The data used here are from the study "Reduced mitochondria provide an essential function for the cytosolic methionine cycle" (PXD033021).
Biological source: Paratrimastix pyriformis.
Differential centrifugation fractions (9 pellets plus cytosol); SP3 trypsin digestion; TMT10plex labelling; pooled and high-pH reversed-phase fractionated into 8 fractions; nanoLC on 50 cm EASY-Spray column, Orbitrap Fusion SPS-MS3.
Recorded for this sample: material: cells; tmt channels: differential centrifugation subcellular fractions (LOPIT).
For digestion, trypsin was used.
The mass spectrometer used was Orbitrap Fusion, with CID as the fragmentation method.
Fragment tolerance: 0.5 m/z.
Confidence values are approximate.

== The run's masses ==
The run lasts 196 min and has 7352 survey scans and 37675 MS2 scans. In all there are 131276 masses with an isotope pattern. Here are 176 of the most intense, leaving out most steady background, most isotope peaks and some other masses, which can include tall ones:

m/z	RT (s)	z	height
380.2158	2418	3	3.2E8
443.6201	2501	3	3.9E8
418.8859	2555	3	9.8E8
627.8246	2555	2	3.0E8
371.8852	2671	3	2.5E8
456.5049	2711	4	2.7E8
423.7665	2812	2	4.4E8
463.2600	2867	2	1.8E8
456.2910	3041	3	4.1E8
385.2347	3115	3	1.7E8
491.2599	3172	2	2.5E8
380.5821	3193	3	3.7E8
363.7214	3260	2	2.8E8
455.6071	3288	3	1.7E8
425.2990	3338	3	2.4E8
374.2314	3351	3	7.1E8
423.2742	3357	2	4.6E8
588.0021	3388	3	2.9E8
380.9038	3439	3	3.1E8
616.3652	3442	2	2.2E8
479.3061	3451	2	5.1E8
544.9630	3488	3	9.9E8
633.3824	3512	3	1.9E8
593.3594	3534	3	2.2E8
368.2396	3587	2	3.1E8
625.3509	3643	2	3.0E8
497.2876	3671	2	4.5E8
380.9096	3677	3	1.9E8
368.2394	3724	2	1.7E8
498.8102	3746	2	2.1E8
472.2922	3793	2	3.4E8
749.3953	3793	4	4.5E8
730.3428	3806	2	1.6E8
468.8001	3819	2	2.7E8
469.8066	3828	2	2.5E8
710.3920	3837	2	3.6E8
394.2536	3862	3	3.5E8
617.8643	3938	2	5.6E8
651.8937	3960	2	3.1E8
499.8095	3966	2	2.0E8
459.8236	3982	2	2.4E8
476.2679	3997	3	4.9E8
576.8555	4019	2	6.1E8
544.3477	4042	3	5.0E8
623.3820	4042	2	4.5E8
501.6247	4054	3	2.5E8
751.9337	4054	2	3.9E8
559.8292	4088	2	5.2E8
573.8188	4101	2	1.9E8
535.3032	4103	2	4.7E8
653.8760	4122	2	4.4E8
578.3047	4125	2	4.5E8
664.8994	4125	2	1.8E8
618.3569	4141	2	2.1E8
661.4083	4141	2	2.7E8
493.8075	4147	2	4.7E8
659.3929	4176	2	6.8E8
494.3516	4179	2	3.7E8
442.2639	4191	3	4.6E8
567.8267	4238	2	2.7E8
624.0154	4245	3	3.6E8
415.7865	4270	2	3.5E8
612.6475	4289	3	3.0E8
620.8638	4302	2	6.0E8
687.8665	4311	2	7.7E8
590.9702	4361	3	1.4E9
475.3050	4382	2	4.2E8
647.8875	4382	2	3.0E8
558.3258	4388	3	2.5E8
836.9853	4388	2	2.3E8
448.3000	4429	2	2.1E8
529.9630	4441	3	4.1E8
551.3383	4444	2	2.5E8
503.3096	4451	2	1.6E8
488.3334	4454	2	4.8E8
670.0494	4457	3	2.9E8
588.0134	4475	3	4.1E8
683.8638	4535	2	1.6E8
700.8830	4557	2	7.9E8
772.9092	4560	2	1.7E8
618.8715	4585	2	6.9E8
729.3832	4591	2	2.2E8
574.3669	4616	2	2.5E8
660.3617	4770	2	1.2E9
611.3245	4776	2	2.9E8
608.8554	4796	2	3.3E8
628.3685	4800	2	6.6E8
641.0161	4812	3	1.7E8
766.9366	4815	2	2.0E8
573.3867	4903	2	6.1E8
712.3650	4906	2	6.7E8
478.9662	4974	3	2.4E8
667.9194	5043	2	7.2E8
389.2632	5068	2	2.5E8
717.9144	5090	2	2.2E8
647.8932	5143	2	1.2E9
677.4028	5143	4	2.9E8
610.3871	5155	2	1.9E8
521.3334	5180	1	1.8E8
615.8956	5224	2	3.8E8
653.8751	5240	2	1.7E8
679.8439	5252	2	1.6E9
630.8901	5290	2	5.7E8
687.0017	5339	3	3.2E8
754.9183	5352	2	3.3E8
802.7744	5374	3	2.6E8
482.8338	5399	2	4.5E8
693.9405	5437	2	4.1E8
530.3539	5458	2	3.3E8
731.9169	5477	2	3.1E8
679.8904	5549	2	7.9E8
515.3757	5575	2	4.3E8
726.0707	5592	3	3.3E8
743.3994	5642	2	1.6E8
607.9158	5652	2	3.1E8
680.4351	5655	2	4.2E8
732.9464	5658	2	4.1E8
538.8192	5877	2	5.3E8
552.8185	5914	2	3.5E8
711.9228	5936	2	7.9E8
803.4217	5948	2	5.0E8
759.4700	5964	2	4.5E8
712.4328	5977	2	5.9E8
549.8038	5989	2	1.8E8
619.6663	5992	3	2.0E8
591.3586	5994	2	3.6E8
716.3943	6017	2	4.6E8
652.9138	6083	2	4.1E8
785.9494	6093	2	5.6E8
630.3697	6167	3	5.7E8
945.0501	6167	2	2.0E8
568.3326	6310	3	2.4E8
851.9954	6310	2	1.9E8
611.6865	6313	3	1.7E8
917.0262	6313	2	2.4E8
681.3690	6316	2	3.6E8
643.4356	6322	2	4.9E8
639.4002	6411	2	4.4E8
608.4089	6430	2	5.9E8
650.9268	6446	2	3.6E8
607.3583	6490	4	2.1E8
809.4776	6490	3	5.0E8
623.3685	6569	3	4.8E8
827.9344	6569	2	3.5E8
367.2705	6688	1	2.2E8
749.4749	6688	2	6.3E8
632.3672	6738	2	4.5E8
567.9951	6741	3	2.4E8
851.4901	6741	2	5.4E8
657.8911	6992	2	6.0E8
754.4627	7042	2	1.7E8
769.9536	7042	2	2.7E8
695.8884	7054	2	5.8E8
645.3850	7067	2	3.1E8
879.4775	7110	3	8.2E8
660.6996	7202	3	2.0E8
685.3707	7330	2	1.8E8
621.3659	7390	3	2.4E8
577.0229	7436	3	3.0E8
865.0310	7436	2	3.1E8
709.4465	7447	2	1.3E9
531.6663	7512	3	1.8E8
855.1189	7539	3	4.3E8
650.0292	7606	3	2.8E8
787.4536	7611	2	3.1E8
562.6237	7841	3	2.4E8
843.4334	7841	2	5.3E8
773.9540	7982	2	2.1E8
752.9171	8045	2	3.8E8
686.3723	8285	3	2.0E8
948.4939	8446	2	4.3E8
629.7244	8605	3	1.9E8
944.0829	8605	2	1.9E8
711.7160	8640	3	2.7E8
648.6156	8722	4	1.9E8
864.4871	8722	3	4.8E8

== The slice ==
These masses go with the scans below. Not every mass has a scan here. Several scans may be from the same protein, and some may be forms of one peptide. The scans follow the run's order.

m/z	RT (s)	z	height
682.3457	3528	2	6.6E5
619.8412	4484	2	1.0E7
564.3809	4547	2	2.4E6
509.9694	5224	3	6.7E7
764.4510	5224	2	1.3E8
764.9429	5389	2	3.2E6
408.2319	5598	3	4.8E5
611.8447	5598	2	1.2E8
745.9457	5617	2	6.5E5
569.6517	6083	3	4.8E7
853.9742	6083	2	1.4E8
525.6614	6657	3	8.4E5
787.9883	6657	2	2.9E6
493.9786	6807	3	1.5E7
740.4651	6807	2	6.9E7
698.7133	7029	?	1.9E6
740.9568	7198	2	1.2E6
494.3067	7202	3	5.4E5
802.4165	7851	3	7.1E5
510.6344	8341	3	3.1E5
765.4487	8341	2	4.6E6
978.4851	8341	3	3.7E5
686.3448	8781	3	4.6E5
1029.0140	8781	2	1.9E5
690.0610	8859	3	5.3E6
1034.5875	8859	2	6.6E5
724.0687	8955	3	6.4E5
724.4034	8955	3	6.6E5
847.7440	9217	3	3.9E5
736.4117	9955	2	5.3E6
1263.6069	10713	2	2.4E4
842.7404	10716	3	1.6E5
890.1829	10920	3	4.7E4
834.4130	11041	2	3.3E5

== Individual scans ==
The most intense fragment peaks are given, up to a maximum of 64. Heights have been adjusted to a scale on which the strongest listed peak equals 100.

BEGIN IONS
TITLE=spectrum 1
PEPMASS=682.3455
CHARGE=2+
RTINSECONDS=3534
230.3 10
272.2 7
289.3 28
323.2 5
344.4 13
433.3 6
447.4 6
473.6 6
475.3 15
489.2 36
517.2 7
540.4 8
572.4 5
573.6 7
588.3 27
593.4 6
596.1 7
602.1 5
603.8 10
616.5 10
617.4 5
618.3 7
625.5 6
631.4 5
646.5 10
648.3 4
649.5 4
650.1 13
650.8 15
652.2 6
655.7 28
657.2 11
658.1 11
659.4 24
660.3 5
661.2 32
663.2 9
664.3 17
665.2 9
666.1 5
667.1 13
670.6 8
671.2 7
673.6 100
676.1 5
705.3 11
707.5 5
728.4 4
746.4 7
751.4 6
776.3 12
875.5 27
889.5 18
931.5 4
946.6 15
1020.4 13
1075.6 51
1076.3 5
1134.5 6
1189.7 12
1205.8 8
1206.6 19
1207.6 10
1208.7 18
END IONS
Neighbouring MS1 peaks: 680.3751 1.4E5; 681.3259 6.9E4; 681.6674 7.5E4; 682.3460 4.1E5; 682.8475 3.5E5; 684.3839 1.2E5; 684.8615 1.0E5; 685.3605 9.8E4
Match: (+229.16)-NMLASEAENR
Probability: 99%
Labelled peaks:
y2-NH3: 272.2
y2: 289.3
b1 or y6-H2O^2: 344.4
a2: 447.4
b2: 475.3
y4: 489.2
b3: 588.3
y5: 618.3
a4: 631.4
b4: 659.4
b4 M+1: 660.3
p-H2O^2: 673.6
y6: 705.3
b5-H2O: 728.4
b5: 746.4
y7: 776.3
b6: 875.5
y8: 889.5
b7: 946.6
b8: 1075.6
b9: 1189.7

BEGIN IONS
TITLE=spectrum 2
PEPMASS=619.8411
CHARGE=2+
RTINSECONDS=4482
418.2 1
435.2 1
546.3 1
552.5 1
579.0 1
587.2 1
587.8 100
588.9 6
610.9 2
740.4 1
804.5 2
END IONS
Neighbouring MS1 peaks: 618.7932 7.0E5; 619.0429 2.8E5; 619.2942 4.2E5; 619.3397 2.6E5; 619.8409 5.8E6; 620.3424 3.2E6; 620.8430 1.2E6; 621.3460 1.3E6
Match: (+229.16)-SLM(+15.99)NIPYR
Probability: 60%
Labelled peaks:
y3: 435.2
p-H2O^2: 610.9
b5: 804.5

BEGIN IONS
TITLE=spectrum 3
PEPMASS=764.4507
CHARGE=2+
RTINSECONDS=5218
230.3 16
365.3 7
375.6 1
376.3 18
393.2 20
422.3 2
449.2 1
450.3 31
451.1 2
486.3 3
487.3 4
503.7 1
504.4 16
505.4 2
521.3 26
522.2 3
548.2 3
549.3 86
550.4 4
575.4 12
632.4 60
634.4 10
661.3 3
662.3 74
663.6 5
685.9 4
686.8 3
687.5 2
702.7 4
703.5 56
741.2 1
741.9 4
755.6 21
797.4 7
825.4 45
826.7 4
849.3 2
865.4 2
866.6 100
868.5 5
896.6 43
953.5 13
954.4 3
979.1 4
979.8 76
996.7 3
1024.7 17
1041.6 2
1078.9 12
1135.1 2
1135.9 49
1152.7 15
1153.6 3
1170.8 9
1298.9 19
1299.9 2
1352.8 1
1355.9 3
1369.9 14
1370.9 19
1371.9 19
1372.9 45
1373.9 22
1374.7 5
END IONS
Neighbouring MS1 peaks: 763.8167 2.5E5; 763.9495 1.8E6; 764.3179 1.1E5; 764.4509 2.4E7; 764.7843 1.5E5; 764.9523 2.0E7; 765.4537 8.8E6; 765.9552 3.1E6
Match: (+229.16)-YGVIYAGAQK(+229.16)
Probability: 99%
Labelled peaks:
a1: 365.3
y1: 376.3
b1: 393.2
a2: 422.3
b2: 450.3
b2 M+1: 451.1
y2-H2O: 486.3
y2-NH3: 487.3
y2: 504.4
y2 M+1: 505.4
a3: 521.3
b3: 549.3
b3 M+1: 550.4
y3: 575.4
y4: 632.4
a4: 634.4
b4: 662.3
y5: 703.5
p-H2O^2: 755.6
a5: 797.4
b5: 825.4
y6: 866.6
a6: 868.5
b6: 896.6
b7: 953.5
b7 M+1: 954.4
y7: 979.8
a8: 996.7
b8: 1024.7
y8: 1078.9
y9: 1135.9
b9: 1152.7
b9 M+1: 1153.6

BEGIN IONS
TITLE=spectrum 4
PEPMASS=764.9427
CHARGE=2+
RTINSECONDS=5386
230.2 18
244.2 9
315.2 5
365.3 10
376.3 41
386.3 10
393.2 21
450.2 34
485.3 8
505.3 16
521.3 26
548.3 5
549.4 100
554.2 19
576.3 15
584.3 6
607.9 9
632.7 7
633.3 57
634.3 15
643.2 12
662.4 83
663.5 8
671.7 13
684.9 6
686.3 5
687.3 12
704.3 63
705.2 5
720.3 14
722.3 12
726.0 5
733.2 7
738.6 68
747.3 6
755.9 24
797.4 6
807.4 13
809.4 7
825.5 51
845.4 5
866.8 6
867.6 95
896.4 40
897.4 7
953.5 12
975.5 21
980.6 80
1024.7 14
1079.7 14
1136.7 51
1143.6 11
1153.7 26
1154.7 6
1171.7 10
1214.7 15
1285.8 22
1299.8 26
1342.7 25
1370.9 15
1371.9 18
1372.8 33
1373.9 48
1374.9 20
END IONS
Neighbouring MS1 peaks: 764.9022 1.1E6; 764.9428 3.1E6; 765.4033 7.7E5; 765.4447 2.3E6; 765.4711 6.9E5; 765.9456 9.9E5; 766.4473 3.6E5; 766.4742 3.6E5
Compared with scan 3, the neutral mass is about 0.98 Da heavier. Recurring here: that scan's b2, b3, b4, b5, b6, b7, b8 and y1.
Match: (+229.16)-YGVIYAGAQ(+0.98)K(+229.16)
Probability: 99%
Labelled peaks:
a1: 365.3
y1: 376.3
b1: 393.2
b2: 450.2
y2: 505.3
a3: 521.3
b3: 549.4
y3: 576.3
y4: 633.3
y4 M+1: 634.3
b4: 662.4
b4 M+1: 663.5
y5-H2O: 686.3
y5-NH3: 687.3
y5: 704.3
y5 M+1: 705.2
p-H2O^2: 755.9
a5: 797.4
b5-H2O: 807.4
b5: 825.5
y6: 867.6
b6: 896.4
b6 M+1: 897.4
b7: 953.5
y7: 980.6
b8: 1024.7
y8: 1079.7
y9: 1136.7
b9: 1153.7
b9 M+1: 1154.7

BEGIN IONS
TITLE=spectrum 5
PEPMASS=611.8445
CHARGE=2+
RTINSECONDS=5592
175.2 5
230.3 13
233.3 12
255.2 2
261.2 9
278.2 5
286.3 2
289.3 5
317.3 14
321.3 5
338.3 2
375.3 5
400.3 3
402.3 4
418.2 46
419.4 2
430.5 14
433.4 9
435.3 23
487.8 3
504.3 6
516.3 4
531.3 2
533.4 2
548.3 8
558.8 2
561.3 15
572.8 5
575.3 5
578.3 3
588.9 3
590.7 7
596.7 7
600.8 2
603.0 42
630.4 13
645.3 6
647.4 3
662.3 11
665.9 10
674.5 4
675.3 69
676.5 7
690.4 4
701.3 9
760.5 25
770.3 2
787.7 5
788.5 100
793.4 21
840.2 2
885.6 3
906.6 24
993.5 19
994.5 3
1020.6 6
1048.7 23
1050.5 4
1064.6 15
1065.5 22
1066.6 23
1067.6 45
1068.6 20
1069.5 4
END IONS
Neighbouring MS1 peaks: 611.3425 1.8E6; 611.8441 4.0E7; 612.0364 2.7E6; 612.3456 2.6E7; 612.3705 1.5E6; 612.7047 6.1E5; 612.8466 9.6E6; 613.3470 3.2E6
Match: (+229.16)-SLMNIPYR
Probability: 99%
Labelled peaks:
y1: 175.2
a1: 289.3
b1: 317.3
y2-NH3: 321.3
y2: 338.3
a2: 402.3
y3-NH3: 418.2
y3-NH3 M+1: 419.4
b2: 430.5
y3: 435.3
y4-NH3: 531.3
a3: 533.4
y4: 548.3
b3: 561.3
p-H2O^2: 603.0
y5-NH3: 645.3
y5: 662.3
b4: 675.3
b4 M+1: 676.5
a5: 760.5
b5: 788.5
y6: 793.4
b6: 885.6
y7: 906.6
a7: 1020.6
b7: 1048.7

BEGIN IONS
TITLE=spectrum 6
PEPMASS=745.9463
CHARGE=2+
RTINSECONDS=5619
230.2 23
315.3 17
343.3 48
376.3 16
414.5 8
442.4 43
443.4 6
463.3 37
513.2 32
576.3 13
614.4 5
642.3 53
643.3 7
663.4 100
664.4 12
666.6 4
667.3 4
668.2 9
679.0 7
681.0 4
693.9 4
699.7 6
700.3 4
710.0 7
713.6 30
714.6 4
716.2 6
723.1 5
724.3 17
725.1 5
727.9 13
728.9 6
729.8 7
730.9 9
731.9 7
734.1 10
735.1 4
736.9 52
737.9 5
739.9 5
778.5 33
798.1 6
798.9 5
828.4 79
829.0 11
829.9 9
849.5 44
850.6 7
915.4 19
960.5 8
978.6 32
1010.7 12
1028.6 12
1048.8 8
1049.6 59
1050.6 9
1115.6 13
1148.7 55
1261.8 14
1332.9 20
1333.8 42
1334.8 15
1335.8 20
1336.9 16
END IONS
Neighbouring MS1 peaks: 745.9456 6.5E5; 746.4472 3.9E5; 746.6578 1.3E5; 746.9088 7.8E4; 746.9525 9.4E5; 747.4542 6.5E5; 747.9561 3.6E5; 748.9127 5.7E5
Match: (+229.16)-LVAEADSLSK(+229.16)
Probability: 99%
Labelled peaks:
a1: 315.3
b1: 343.3
y1: 376.3
a2: 414.5
b2: 442.4
b2 M+1: 443.4
y2: 463.3
b3: 513.2
y3: 576.3
a4: 614.4
b4: 642.3
b4 M+1: 643.3
y4: 663.4
y4 M+1: 664.4
b5: 713.6
b5 M+1: 714.6
p-H2O^2: 736.9
y5: 778.5
b6: 828.4
y6: 849.5
y6 M+1: 850.6
b7: 915.4
y7-H2O: 960.5
y7: 978.6
b8-H2O: 1010.7
b8: 1028.6
y8: 1049.6
y8 M+1: 1050.6
b9: 1115.6
y9: 1148.7

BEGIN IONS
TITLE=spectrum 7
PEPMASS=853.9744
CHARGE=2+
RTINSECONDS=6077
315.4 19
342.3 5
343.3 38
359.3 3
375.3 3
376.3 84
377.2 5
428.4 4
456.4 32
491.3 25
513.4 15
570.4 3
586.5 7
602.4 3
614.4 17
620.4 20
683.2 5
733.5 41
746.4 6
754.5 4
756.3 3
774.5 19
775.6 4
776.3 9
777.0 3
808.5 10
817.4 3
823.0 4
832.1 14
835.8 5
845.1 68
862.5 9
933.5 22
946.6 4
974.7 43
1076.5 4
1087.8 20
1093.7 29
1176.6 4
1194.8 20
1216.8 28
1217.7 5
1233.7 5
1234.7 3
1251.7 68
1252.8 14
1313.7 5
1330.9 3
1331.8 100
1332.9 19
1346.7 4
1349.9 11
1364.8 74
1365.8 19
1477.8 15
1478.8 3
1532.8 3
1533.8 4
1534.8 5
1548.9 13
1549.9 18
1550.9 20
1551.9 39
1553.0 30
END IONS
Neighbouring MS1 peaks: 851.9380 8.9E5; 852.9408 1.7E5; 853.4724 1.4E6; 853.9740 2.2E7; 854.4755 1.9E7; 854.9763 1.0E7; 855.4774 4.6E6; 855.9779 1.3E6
Match: (+229.16)-ILGTC(+57.02)AELEDK(+229.16)
Probability: 99%
Labelled peaks:
a1: 315.4
b1: 343.3
y1-NH3: 359.3
y1: 376.3
y1 M+1: 377.2
a2: 428.4
b2: 456.4
y2: 491.3
b3: 513.4
a4: 586.5
y3-H2O: 602.4
b4: 614.4
y3: 620.4
y10^2: 683.2
y4: 733.5
b5: 774.5
b5 M+1: 775.6
p-H2O^2: 845.1
y5: 862.5
y6: 933.5
a7: 946.6
b7: 974.7
y7-NH3: 1076.5
b8: 1087.8
y7: 1093.7
y8-H2O: 1176.6
y8: 1194.8
b9: 1216.8
b9 M+1: 1217.7
y9-H2O: 1233.7
y9: 1251.7
y9 M+1: 1252.8
b10-H2O: 1313.7
b10: 1331.8
b10 M+1: 1332.9
y10-H2O: 1346.7
y10: 1364.8
y10 M+1: 1365.8

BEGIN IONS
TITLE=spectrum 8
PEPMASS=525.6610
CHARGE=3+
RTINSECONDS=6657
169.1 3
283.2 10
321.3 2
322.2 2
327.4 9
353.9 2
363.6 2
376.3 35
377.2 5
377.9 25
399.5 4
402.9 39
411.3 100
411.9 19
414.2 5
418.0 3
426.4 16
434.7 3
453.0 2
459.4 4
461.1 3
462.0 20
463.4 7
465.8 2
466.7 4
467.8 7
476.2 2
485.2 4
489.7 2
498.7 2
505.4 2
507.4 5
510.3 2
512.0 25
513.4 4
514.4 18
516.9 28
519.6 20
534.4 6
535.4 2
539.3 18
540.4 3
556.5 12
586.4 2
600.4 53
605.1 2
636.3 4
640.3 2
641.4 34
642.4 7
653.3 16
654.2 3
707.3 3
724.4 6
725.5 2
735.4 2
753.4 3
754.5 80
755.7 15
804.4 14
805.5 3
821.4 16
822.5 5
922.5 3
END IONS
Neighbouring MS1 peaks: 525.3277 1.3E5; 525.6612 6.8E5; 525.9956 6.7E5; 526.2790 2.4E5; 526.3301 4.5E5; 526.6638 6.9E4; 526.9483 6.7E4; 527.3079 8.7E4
Match: (+229.16)-ALLNLPANYK(+229.16)
Probability: 99%
Labelled peaks:
y3^2: 327.4
y1: 376.3
y1 M+1: 377.2
b5^2: 377.9
y5^2: 411.3
b2: 414.2
b6^2: 426.4
b7^2: 462.0
y6^2: 467.8
y2: 539.3
y2 M+1: 540.4
b9^2: 600.4
b4: 641.4
b4 M+1: 642.4
y3: 653.3
y3 M+1: 654.2
y4-NH3: 707.3
y4: 724.4
y4 M+1: 725.5
b5: 754.5
y5-NH3: 804.4
y5-NH3 M+1: 805.5
y5: 821.4
y5 M+1: 822.5
b7: 922.5

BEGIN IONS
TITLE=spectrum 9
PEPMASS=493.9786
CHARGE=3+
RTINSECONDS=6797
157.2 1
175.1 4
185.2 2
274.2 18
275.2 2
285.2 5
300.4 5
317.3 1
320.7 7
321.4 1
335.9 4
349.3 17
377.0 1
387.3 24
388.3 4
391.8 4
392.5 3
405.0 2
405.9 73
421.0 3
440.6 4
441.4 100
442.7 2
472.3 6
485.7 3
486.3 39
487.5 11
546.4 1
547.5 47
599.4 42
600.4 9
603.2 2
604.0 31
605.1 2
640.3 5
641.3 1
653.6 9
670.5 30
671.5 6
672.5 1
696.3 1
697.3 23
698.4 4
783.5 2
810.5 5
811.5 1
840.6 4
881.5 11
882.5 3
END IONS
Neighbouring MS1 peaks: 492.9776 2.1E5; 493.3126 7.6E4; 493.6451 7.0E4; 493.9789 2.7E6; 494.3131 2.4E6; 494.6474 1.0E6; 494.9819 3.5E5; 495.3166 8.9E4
Match: (+229.16)-NAGPAGLAIVIVR
Probability: 99%
Labelled peaks:
y1: 175.1
y2: 274.2
y6^2: 335.9
b6^2: 349.3
y3: 387.3
y3 M+1: 388.3
y7^2: 392.5
b7^2: 405.9
y8^2: 421.0
b8^2: 441.4
b3: 472.3
y4: 486.3
y4 M+1: 487.5
b10^2: 547.5
y5: 599.4
y5 M+1: 600.4
b11^2: 604.0
b5: 640.3
b5 M+1: 641.3
b12^2: 653.6
y6: 670.5
y6 M+1: 671.5
b6: 697.3
b6 M+1: 698.4
y7: 783.5
b7: 810.5
b7 M+1: 811.5
y8: 840.6
b8: 881.5
b8 M+1: 882.5

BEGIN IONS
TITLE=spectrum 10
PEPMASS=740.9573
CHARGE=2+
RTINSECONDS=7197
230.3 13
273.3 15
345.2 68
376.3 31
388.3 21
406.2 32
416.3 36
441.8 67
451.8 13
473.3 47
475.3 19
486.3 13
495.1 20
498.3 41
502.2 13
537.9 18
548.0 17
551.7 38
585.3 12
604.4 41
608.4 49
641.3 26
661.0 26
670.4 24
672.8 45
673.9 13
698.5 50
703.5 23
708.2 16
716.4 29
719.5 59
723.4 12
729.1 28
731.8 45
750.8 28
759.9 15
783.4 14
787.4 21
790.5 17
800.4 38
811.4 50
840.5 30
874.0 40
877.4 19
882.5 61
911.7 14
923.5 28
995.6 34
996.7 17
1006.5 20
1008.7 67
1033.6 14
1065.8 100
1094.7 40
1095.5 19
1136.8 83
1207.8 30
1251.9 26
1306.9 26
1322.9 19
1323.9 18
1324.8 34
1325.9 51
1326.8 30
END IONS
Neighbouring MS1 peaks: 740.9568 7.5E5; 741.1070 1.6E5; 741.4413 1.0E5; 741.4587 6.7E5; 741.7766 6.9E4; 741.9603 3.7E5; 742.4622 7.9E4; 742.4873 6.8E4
Relative to scan 9, the neutral mass is about 0.99 Da heavier. Shared peaks include scan 9's y4, y6 and y8.
Match: (+229.16)-N(+0.98)AGPAGLAIVIVR
Probability: 99%
Labelled peaks:
b1: 345.2
a2: 388.3
b2: 416.3
b3: 473.3
y4: 486.3
b5: 641.3
y6: 670.4
b6: 698.5
p-H2O^2: 731.8
y7 or a7: 783.4
b7: 811.4
y8: 840.5
b8: 882.5
y9: 911.7
b9: 995.6
b9 M+1: 996.7
y10: 1008.7
y11: 1065.8
b10: 1094.7
b10 M+1: 1095.5
y12: 1136.8
b11: 1207.8
b12: 1306.9

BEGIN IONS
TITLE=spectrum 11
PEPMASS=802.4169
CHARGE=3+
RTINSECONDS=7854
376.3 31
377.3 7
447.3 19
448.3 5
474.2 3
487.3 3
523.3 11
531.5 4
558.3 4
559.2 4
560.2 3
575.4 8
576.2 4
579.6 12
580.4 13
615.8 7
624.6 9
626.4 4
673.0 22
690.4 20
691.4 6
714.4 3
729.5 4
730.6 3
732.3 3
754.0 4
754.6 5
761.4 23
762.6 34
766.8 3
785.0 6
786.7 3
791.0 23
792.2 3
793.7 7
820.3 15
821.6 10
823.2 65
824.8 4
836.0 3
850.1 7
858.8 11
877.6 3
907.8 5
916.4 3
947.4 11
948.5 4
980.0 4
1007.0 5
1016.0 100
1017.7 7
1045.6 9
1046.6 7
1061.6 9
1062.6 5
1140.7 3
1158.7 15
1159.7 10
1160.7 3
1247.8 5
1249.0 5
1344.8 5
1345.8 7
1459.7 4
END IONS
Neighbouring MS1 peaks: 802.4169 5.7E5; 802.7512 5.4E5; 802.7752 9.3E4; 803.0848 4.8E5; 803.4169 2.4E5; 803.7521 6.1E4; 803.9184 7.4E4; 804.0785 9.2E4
Match: (+229.16)-TIDTC(+57.02)PQIWNWADQAK(+229.16)
Probability: 99%
Labelled peaks:
y1: 376.3
y1 M+1: 377.3
y2: 447.3
y2 M+1: 448.3
b7^2: 523.3
y3-NH3: 558.3
b3: 559.2
y3: 575.4
b8^2: 579.6
y8^2: 624.6
b9^2: 673.0
y4: 690.4
y4 M+1: 691.4
y5: 761.4
b5: 820.3
b11^2: 823.2
b12^2: 858.8
y6: 947.4
y6 M+1: 948.5
b14^2: 980.0
b7: 1045.6
b7 M+1: 1046.6
y7: 1061.6
y7 M+1: 1062.6
b8: 1158.7
b8 M+1: 1159.7
y8: 1247.8
y8 M+1: 1249.0
b9: 1344.8

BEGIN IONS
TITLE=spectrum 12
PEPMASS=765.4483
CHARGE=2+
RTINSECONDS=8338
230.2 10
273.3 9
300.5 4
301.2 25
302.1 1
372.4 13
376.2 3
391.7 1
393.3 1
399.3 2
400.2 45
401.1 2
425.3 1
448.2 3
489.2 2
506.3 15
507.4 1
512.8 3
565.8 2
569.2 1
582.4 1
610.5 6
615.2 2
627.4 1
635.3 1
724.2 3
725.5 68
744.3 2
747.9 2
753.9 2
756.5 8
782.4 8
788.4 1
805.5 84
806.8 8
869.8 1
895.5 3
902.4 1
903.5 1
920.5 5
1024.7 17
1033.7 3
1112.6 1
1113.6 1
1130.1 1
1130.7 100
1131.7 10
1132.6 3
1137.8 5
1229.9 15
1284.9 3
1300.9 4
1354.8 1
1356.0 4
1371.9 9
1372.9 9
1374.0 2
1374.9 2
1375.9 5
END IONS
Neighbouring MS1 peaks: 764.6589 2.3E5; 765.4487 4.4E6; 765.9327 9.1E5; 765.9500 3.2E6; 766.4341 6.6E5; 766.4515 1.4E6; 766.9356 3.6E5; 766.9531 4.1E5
Match: (+229.16)-AVPIDGLELFAR
Probability: 99%
Labelled peaks:
a1: 273.3
b1: 301.2
a2: 372.4
y3-NH3: 376.2
y3: 393.3
b2: 400.2
b2 M+1: 401.1
y4: 506.3
y4 M+1: 507.4
b4: 610.5
b5: 725.5
p-H2O^2: 756.5
b6: 782.4
y7: 805.5
b7: 895.5
y8: 920.5
b8: 1024.7
y9: 1033.7
y10: 1130.7
y10 M+1: 1131.7
b9: 1137.8
y11: 1229.9
b10: 1284.9
b11: 1356.0

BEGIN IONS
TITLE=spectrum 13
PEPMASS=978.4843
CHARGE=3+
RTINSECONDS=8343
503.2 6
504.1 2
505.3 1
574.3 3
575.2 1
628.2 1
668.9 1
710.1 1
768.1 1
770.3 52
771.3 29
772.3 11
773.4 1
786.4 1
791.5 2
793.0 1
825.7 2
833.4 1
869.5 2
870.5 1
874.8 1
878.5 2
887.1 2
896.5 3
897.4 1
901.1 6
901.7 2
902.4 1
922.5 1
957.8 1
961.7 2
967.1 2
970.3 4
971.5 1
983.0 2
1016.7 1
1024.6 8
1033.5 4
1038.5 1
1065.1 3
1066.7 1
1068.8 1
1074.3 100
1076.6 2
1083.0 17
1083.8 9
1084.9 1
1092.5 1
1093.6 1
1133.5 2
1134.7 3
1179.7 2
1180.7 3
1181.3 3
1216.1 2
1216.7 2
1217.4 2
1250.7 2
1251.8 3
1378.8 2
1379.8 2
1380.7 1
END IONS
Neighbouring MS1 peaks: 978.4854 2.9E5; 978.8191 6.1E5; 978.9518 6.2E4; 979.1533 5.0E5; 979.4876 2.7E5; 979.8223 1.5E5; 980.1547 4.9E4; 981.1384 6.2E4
Match: (+229.16)-ATLLYDC(+57.02)IAQSN(+0.98)GYYTVPVAPAC(+57.02)R
Probability: 75%
Lower-ranked matches: (+229.16)-ATLLYDC(+57.02)IAQ(+0.98)SNGYYTVPVAPAC(+57.02)R (prob. 15%)
Localization is not certain.
Labelled peaks for the first candidate:
y4: 503.2
y4 M+1: 504.1
y5: 574.3
y5 M+1: 575.2
y7: 770.3
y7 M+1: 771.3
y8: 869.5
y8 M+1: 870.5
b14^2: 901.1
b17^2: 1083.0
y10: 1133.5
b8: 1179.7
b19^2: 1180.7

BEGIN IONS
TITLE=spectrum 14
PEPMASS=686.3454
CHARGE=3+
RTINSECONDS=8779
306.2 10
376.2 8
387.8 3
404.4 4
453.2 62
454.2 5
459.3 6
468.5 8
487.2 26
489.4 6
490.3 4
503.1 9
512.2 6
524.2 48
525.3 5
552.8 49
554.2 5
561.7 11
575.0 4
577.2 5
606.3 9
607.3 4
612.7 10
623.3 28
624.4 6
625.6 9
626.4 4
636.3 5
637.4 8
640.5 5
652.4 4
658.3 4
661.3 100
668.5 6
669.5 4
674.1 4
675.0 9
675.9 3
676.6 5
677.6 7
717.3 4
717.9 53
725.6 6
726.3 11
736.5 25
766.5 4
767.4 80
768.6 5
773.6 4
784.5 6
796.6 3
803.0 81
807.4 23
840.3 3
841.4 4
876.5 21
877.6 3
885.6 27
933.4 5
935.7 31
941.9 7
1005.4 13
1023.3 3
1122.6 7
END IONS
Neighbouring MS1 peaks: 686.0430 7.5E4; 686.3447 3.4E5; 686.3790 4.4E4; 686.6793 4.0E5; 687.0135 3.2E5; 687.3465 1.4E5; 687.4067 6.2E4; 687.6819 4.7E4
Match: (+229.16)-NAC(+57.02)TMESVQALVAFMR
Probability: 99%
Labelled peaks:
y2: 306.2
y3: 453.2
y3 M+1: 454.2
y8^2: 468.5
y4: 524.2
y4 M+1: 525.3
y10^2 or b8^2: 561.7
y5-NH3: 606.3
y5-NH3 M+1: 607.3
y5: 623.3
y5 M+1: 624.4
b9^2 or y11^2: 625.6
b10^2: 661.3
b11^2: 717.9
y6: 736.5
b12^2: 767.4
b13^2: 803.0
y7 or b5: 807.4
b14^2: 876.5
b15^2: 941.9
b7-H2O: 1005.4
b8: 1122.6

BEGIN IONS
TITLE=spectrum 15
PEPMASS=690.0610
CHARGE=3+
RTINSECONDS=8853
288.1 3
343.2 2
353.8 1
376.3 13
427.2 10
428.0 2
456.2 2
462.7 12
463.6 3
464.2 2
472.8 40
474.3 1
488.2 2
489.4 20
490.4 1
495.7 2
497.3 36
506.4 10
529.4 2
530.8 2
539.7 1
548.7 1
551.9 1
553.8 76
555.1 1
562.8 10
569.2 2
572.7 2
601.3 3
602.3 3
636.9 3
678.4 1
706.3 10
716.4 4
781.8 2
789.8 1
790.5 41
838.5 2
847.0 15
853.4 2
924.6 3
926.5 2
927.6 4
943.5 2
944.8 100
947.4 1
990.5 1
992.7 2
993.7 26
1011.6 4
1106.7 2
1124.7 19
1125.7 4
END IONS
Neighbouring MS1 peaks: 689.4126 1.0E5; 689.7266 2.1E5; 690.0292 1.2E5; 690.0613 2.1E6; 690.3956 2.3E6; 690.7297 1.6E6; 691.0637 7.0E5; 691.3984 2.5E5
Match: (+229.16)-GGAYGAFASIPMNLLK(+229.16)
Probability: 99%
Labelled peaks:
y1: 376.3
b7^2: 427.2
b8^2: 462.7
y6^2: 472.8
y2: 489.4
y2 M+1: 490.4
b9-H2O^2: 497.3
b9^2: 506.4
y7^2: 529.4
b10-H2O^2: 553.8
b10^2: 562.8
b6: 706.3
y4: 716.4
b14^2: 790.5
b15^2: 847.0
b7: 853.4
b8: 924.6
y6-NH3: 927.6
y6: 944.8
b9-H2O: 993.7
b9: 1011.6
b10: 1124.7
b10 M+1: 1125.7

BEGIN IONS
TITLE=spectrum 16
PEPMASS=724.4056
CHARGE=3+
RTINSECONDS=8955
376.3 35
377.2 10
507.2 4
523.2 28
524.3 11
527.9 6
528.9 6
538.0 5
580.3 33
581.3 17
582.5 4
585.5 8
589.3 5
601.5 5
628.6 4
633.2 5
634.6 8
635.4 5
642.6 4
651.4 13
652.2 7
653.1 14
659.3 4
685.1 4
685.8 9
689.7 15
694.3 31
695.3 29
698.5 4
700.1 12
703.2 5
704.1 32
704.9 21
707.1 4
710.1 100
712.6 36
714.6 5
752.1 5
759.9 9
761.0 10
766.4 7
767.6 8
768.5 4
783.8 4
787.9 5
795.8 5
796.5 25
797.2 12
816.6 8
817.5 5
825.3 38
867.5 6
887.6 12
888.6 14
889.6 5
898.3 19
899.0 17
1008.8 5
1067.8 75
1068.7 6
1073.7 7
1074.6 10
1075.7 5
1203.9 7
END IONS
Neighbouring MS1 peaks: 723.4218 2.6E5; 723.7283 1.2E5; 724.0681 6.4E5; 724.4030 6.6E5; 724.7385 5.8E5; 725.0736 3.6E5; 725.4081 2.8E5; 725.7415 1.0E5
Match: (+229.16)-LFVGGIAWETTDAGFK(+229.16) via the M+1 peak
Probability: 99%
Labelled peaks:
y1: 376.3
y1 M+1: 377.2
y2: 523.2
y2 M+1: 524.3
y3: 580.3
y3 M+1: 581.3
b3: 589.3
y4: 651.4
y4 M+1: 652.2
y5: 766.4
b6: 816.6
b6 M+1: 817.5
y6: 867.5
b7: 887.6
b15^2: 898.3
b8: 1073.7

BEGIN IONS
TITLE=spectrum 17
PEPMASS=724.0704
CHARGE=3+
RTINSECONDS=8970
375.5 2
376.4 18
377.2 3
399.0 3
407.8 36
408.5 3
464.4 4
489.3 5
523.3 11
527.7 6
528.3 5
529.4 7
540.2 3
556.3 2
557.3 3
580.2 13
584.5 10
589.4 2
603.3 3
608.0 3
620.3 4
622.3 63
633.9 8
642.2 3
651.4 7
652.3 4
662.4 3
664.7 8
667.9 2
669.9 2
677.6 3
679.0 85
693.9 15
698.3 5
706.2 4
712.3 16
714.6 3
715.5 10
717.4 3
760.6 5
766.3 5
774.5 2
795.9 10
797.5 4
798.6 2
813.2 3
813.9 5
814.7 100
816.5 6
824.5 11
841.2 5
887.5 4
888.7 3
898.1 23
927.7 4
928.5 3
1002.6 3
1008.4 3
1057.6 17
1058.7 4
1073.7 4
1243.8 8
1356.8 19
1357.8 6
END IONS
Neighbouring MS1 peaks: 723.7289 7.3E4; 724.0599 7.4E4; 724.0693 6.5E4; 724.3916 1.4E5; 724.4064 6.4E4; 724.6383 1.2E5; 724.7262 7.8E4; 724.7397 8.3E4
Match: (+229.16)-LFVGGIAWETTDAGFK(+229.16)
Probability: 90%
Labelled peaks:
y1: 376.4
y1 M+1: 377.2
y2: 523.3
b8-H2O^2: 528.3
y3: 580.2
b3: 589.4
y4: 651.4
b11-H2O^2: 693.9
y5: 766.3
b13^2: 795.9
b6: 816.5
b14^2: 824.5
b7: 887.5
b7 M+1: 888.7
b15^2: 898.1
b8: 1073.7

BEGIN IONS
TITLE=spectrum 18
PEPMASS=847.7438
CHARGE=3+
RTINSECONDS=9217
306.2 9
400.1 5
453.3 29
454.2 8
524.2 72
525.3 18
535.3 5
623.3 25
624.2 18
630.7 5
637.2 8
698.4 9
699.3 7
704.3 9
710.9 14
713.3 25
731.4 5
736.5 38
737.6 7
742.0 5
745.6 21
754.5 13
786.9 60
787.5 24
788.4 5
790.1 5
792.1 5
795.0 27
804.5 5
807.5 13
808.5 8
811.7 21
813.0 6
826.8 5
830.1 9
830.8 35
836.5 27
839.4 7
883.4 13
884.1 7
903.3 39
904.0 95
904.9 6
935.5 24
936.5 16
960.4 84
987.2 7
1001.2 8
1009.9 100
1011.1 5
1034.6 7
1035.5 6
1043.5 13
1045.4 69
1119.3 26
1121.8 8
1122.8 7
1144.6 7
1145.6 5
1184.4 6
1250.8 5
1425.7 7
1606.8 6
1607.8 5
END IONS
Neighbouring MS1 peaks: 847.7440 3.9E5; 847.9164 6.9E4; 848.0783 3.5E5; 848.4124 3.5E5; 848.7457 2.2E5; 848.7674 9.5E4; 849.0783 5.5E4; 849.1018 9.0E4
Compared with scan 14, the neutral mass is about 484.20 Da heavier. Shared peaks include that scan's y2, y3, y4, y5 and y6. Moved by the same mass, divided by the ion's charge: scan 14's b8 to 1606.8 (b12 here), b10^2 to 903.3 (b14^2 here), b11^2 to 960.4 (b15^2 here), b12^2 to 1009.9 (b16^2 here), b13^2 to 1045.4 (b17^2 here).
Match: (+229.16)-ASFYNAC(+57.02)TM(+15.99)ESVQALVAFMR
Probability: 99%
Labelled peaks:
y2: 306.2
y3: 453.3
y3 M+1: 454.2
y4: 524.2
y4 M+1: 525.3
b3: 535.3
y5: 623.3
b4: 698.4
b10^2: 710.9
y6: 736.5
y6 M+1: 737.6
b11-H2O^2: 745.6
b11^2: 754.5
b12-H2O^2: 795.0
y7: 807.5
y7 M+1: 808.5
y14^2: 830.1
b6: 883.4
b14^2: 903.3
y8: 935.5
y8 M+1: 936.5
b15^2: 960.4
b16^2: 1009.9
y9: 1034.6
b7: 1043.5
b17^2: 1045.4
b8: 1144.6
b8 M+1: 1145.6
y11: 1250.8
b12: 1606.8
b12 M+1: 1607.8

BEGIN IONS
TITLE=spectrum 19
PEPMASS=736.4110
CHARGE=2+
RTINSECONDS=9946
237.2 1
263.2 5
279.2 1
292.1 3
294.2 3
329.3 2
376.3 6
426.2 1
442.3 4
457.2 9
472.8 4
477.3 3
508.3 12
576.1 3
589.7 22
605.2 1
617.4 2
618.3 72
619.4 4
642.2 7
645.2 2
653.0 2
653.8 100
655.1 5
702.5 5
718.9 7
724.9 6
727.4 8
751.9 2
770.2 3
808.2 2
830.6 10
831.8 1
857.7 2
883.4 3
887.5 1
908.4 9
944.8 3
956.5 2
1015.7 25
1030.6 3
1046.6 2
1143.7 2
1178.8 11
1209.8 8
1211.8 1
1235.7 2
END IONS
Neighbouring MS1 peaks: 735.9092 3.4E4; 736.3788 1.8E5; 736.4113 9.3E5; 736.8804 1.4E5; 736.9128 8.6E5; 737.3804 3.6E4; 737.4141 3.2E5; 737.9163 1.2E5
Match: (+229.16)-VLFLQGGAYGAF
Probability: 99%
Labelled peaks:
y2: 237.2
y3: 294.2
b2: 442.3
y4: 457.2
y7: 642.2
b4: 702.5
p-H2O^2: 727.4
y8: 770.2
b5: 830.6
y9: 883.4
b7: 944.8
b8: 1015.7
y10: 1030.6
b9: 1178.8
b10: 1235.7

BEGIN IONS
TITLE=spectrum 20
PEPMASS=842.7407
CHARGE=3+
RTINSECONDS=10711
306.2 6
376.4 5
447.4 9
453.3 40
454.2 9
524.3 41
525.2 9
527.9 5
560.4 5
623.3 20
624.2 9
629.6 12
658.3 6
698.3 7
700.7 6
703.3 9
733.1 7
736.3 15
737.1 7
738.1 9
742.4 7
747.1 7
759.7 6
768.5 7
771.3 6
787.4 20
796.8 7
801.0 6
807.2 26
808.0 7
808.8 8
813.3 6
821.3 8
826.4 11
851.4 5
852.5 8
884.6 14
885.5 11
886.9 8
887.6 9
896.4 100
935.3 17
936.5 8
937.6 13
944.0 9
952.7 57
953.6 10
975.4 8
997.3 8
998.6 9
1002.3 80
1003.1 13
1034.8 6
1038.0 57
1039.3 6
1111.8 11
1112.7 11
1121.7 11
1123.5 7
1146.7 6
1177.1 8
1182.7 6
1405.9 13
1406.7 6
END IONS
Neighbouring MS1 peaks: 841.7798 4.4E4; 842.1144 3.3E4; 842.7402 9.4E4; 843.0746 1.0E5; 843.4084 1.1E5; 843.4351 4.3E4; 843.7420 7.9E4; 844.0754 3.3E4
Relative to scan 18, the neutral mass is about 15.01 Da lighter. The peaks in common include scan 18's b4, y2, y3, y4, y5, y6 and y8. Shifted by that mass, divided by the ion's charge: scan 18's b10^2 to 703.3, b11^2 to 747.1, b15^2 to 952.7, b16^2 to 1002.3.
Match: (+229.16)-ASFYN(+0.98)AC(+57.02)TMESVQALVAFMR
Probability: 98%
Labelled peaks:
y2: 306.2
y3: 453.3
y3 M+1: 454.2
y4: 524.3
y4 M+1: 525.2
y5: 623.3
y5 M+1: 624.2
b4: 698.3
b10^2: 703.3
y13-H2O^2: 733.1
y6: 736.3
y6 M+1: 737.1
b11-H2O^2: 738.1
b11^2: 747.1
b12-H2O^2: 787.4
b5: 813.3
b13-H2O^2: 851.4
b6: 884.6
b14^2: 896.4
y8: 935.3
y8 M+1: 936.5
b15^2: 952.7
b16^2: 1002.3
y10: 1121.7
b10: 1405.9
b10 M+1: 1406.7

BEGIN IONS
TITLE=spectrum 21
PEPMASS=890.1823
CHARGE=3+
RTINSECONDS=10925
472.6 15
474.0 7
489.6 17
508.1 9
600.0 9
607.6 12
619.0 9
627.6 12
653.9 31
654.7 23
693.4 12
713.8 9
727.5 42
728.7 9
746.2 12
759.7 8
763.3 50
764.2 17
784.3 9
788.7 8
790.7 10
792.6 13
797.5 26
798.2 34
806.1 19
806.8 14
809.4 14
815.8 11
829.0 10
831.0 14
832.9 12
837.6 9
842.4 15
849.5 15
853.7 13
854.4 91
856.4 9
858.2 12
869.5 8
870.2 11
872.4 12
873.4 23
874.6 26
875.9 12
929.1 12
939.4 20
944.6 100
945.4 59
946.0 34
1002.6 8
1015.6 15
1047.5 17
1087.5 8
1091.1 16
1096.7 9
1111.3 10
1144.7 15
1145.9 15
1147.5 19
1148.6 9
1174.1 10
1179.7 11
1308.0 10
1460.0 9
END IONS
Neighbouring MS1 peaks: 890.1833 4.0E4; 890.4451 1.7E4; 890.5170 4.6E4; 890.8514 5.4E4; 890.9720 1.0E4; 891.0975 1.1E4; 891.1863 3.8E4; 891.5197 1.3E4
Against scan 15, the neutral mass is about 600.36 Da heavier. Shifted by that mass, divided by the ion's charge: that scan's b7^2 to 727.5 (b12^2 here), b8^2 to 763.3 (b13^2 here), b9^2 to 806.8 (b14^2 here), b15^2 to 1147.5 (b20^2 here).
Match: (+229.16)-VLFLQGGAYGAFASIPMNLLK(+229.16)
Probability: 90%
Labelled peaks:
b11^2: 653.9
b12^2: 727.5
y12^2: 746.2
b13^2: 763.3
b14-H2O^2: 797.5
b14^2: 806.8
b6-H2O: 869.5
y6 or b7: 944.6
b8: 1015.6
y8: 1144.7
b20^2: 1147.5

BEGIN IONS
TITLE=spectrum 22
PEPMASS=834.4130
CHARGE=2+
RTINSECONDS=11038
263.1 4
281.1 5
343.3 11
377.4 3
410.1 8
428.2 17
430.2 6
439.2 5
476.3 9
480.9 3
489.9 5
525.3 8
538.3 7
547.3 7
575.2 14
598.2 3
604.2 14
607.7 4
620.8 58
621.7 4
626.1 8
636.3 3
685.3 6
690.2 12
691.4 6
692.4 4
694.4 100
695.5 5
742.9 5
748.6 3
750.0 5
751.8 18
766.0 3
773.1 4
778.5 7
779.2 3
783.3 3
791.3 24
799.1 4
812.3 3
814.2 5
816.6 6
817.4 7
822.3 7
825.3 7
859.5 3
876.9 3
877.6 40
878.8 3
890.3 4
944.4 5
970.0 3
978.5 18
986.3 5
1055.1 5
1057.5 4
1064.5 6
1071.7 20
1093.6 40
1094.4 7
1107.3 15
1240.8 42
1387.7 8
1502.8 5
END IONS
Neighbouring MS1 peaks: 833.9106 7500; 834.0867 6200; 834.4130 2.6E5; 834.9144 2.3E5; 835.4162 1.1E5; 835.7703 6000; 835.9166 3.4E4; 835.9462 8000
Match: (+229.16)-FVQSSVTDFFDF
Probability: 99%
Labelled peaks:
y2-H2O: 263.1
y2: 281.1
y3-H2O: 410.1
y3: 428.2
b2: 476.3
y4: 575.2
b3: 604.2
y5: 690.2
b4: 691.4
b5: 778.5
y6: 791.3
b6-H2O: 859.5
b6: 877.6
y7: 890.3
b7: 978.5
y9: 1064.5
b8: 1093.6
b9: 1240.8
b10: 1387.7
b11: 1502.8

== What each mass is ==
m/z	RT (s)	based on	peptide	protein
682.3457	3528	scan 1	(+229.16)-NMLASEAENR	Intraflagellar Transport Protein 20 (A0ABQ8UU25)
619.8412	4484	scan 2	(+229.16)-SLM(+15.99)NIPYR (uncertain)	Phosphoserine aminotransferase (A0ABQ8URU9), if the peptide is right
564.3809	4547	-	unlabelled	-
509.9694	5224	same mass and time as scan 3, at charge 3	(+229.16)-YGVIYAGAQK(+229.16)	Phosphoserine aminotransferase (A0ABQ8URU9)
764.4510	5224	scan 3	(+229.16)-YGVIYAGAQK(+229.16)	Phosphoserine aminotransferase (A0ABQ8URU9)
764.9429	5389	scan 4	(+229.16)-YGVIYAGAQ(+0.98)K(+229.16)	Phosphoserine aminotransferase (A0ABQ8URU9)
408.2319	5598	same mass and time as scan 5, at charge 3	(+229.16)-SLMNIPYR	Phosphoserine aminotransferase (A0ABQ8URU9)
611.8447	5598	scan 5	(+229.16)-SLMNIPYR	Phosphoserine aminotransferase (A0ABQ8URU9)
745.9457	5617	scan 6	(+229.16)-LVAEADSLSK(+229.16)	Intraflagellar Transport Protein 20 (A0ABQ8UU25)
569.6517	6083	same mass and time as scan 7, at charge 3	(+229.16)-ILGTC(+57.02)AELEDK(+229.16)	Phosphoserine aminotransferase (A0ABQ8URU9)
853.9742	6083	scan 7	(+229.16)-ILGTC(+57.02)AELEDK(+229.16)	Phosphoserine aminotransferase (A0ABQ8URU9)
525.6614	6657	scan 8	(+229.16)-ALLNLPANYK(+229.16)	Phosphoserine aminotransferase (A0ABQ8URU9)
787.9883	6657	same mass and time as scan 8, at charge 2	(+229.16)-ALLNLPANYK(+229.16)	Phosphoserine aminotransferase (A0ABQ8URU9)
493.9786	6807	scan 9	(+229.16)-NAGPAGLAIVIVR	Phosphoserine aminotransferase (A0ABQ8URU9)
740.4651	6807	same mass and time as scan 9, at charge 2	(+229.16)-NAGPAGLAIVIVR	Phosphoserine aminotransferase (A0ABQ8URU9)
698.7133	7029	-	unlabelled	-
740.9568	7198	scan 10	(+229.16)-N(+0.98)AGPAGLAIVIVR	Phosphoserine aminotransferase (A0ABQ8URU9)
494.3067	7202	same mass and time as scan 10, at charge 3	(+229.16)-N(+0.98)AGPAGLAIVIVR	Phosphoserine aminotransferase (A0ABQ8URU9)
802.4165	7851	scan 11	(+229.16)-TIDTC(+57.02)PQIWNWADQAK(+229.16)	Phosphoserine aminotransferase (A0ABQ8URU9)
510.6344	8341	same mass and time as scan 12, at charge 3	(+229.16)-AVPIDGLELFAR	Sey1/RHD3-like three-helix bundle domain-containing protein (A0ABQ8UDY4)
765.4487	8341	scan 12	(+229.16)-AVPIDGLELFAR	Sey1/RHD3-like three-helix bundle domain-containing protein (A0ABQ8UDY4)
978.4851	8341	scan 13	(+229.16)-ATLLYDC(+57.02)IAQSN(+0.98)GYYTVPVAPAC(+57.02)R (site uncertain)	Phosphoserine aminotransferase (A0ABQ8URU9)
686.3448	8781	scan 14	(+229.16)-NAC(+57.02)TMESVQALVAFMR	Phosphoserine aminotransferase (A0ABQ8URU9)
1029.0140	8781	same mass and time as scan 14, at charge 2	(+229.16)-NAC(+57.02)TMESVQALVAFMR	Phosphoserine aminotransferase (A0ABQ8URU9)
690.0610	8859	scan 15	(+229.16)-GGAYGAFASIPMNLLK(+229.16)	Phosphoserine aminotransferase (A0ABQ8URU9)
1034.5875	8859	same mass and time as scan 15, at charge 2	(+229.16)-GGAYGAFASIPMNLLK(+229.16)	Phosphoserine aminotransferase (A0ABQ8URU9)
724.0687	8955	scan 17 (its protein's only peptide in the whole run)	(+229.16)-LFVGGIAWETTDAGFK(+229.16)	RRM domain-containing protein (A0ABQ8V008) (rests on one peptide)
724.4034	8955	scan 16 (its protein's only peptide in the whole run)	(+229.16)-LFVGGIAWETTDAGFK(+229.16) via the M+1 peak	RRM domain-containing protein (A0ABQ8V008) (rests on one peptide)
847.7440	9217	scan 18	(+229.16)-ASFYNAC(+57.02)TM(+15.99)ESVQALVAFMR	Phosphoserine aminotransferase (A0ABQ8URU9)
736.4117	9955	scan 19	(+229.16)-VLFLQGGAYGAF	Phosphoserine aminotransferase (A0ABQ8URU9)
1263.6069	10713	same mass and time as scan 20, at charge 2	(+229.16)-ASFYN(+0.98)AC(+57.02)TMESVQALVAFMR	Phosphoserine aminotransferase (A0ABQ8URU9)
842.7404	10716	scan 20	(+229.16)-ASFYN(+0.98)AC(+57.02)TMESVQALVAFMR	Phosphoserine aminotransferase (A0ABQ8URU9)
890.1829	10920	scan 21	(+229.16)-VLFLQGGAYGAFASIPMNLLK(+229.16)	Phosphoserine aminotransferase (A0ABQ8URU9)
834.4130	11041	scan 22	(+229.16)-FVQSSVTDFFDF	Sey1/RHD3-like three-helix bundle domain-containing protein (A0ABQ8UDY4)

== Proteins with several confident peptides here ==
- Scans 1 and 6: 2 peptides of Intraflagellar Transport Protein 20 (PAPYR_623, A0ABQ8UU25). These scans cover residues 73-82 and 103-112 of its 129 residues.
- Scans 3, 4, 5, 7, 8, 9, 10, 11, 13, 14, 15, 18, 19, 20 and 21: 12 peptides of Phosphoserine aminotransferase (PAPYR_1542, A0ABQ8URU9). These scans cover residues 63-93, 195-217, 224-239, 279-321 and 345-364 of its 387 residues. Scan 2 may belong here too.
- Scans 12 and 22: 2 peptides of Sey1/RHD3-like three-helix bundle domain-containing protein (PAPYR_8143, A0ABQ8UDY4). These scans cover residues 46-57 and 92-103 of its 397 residues.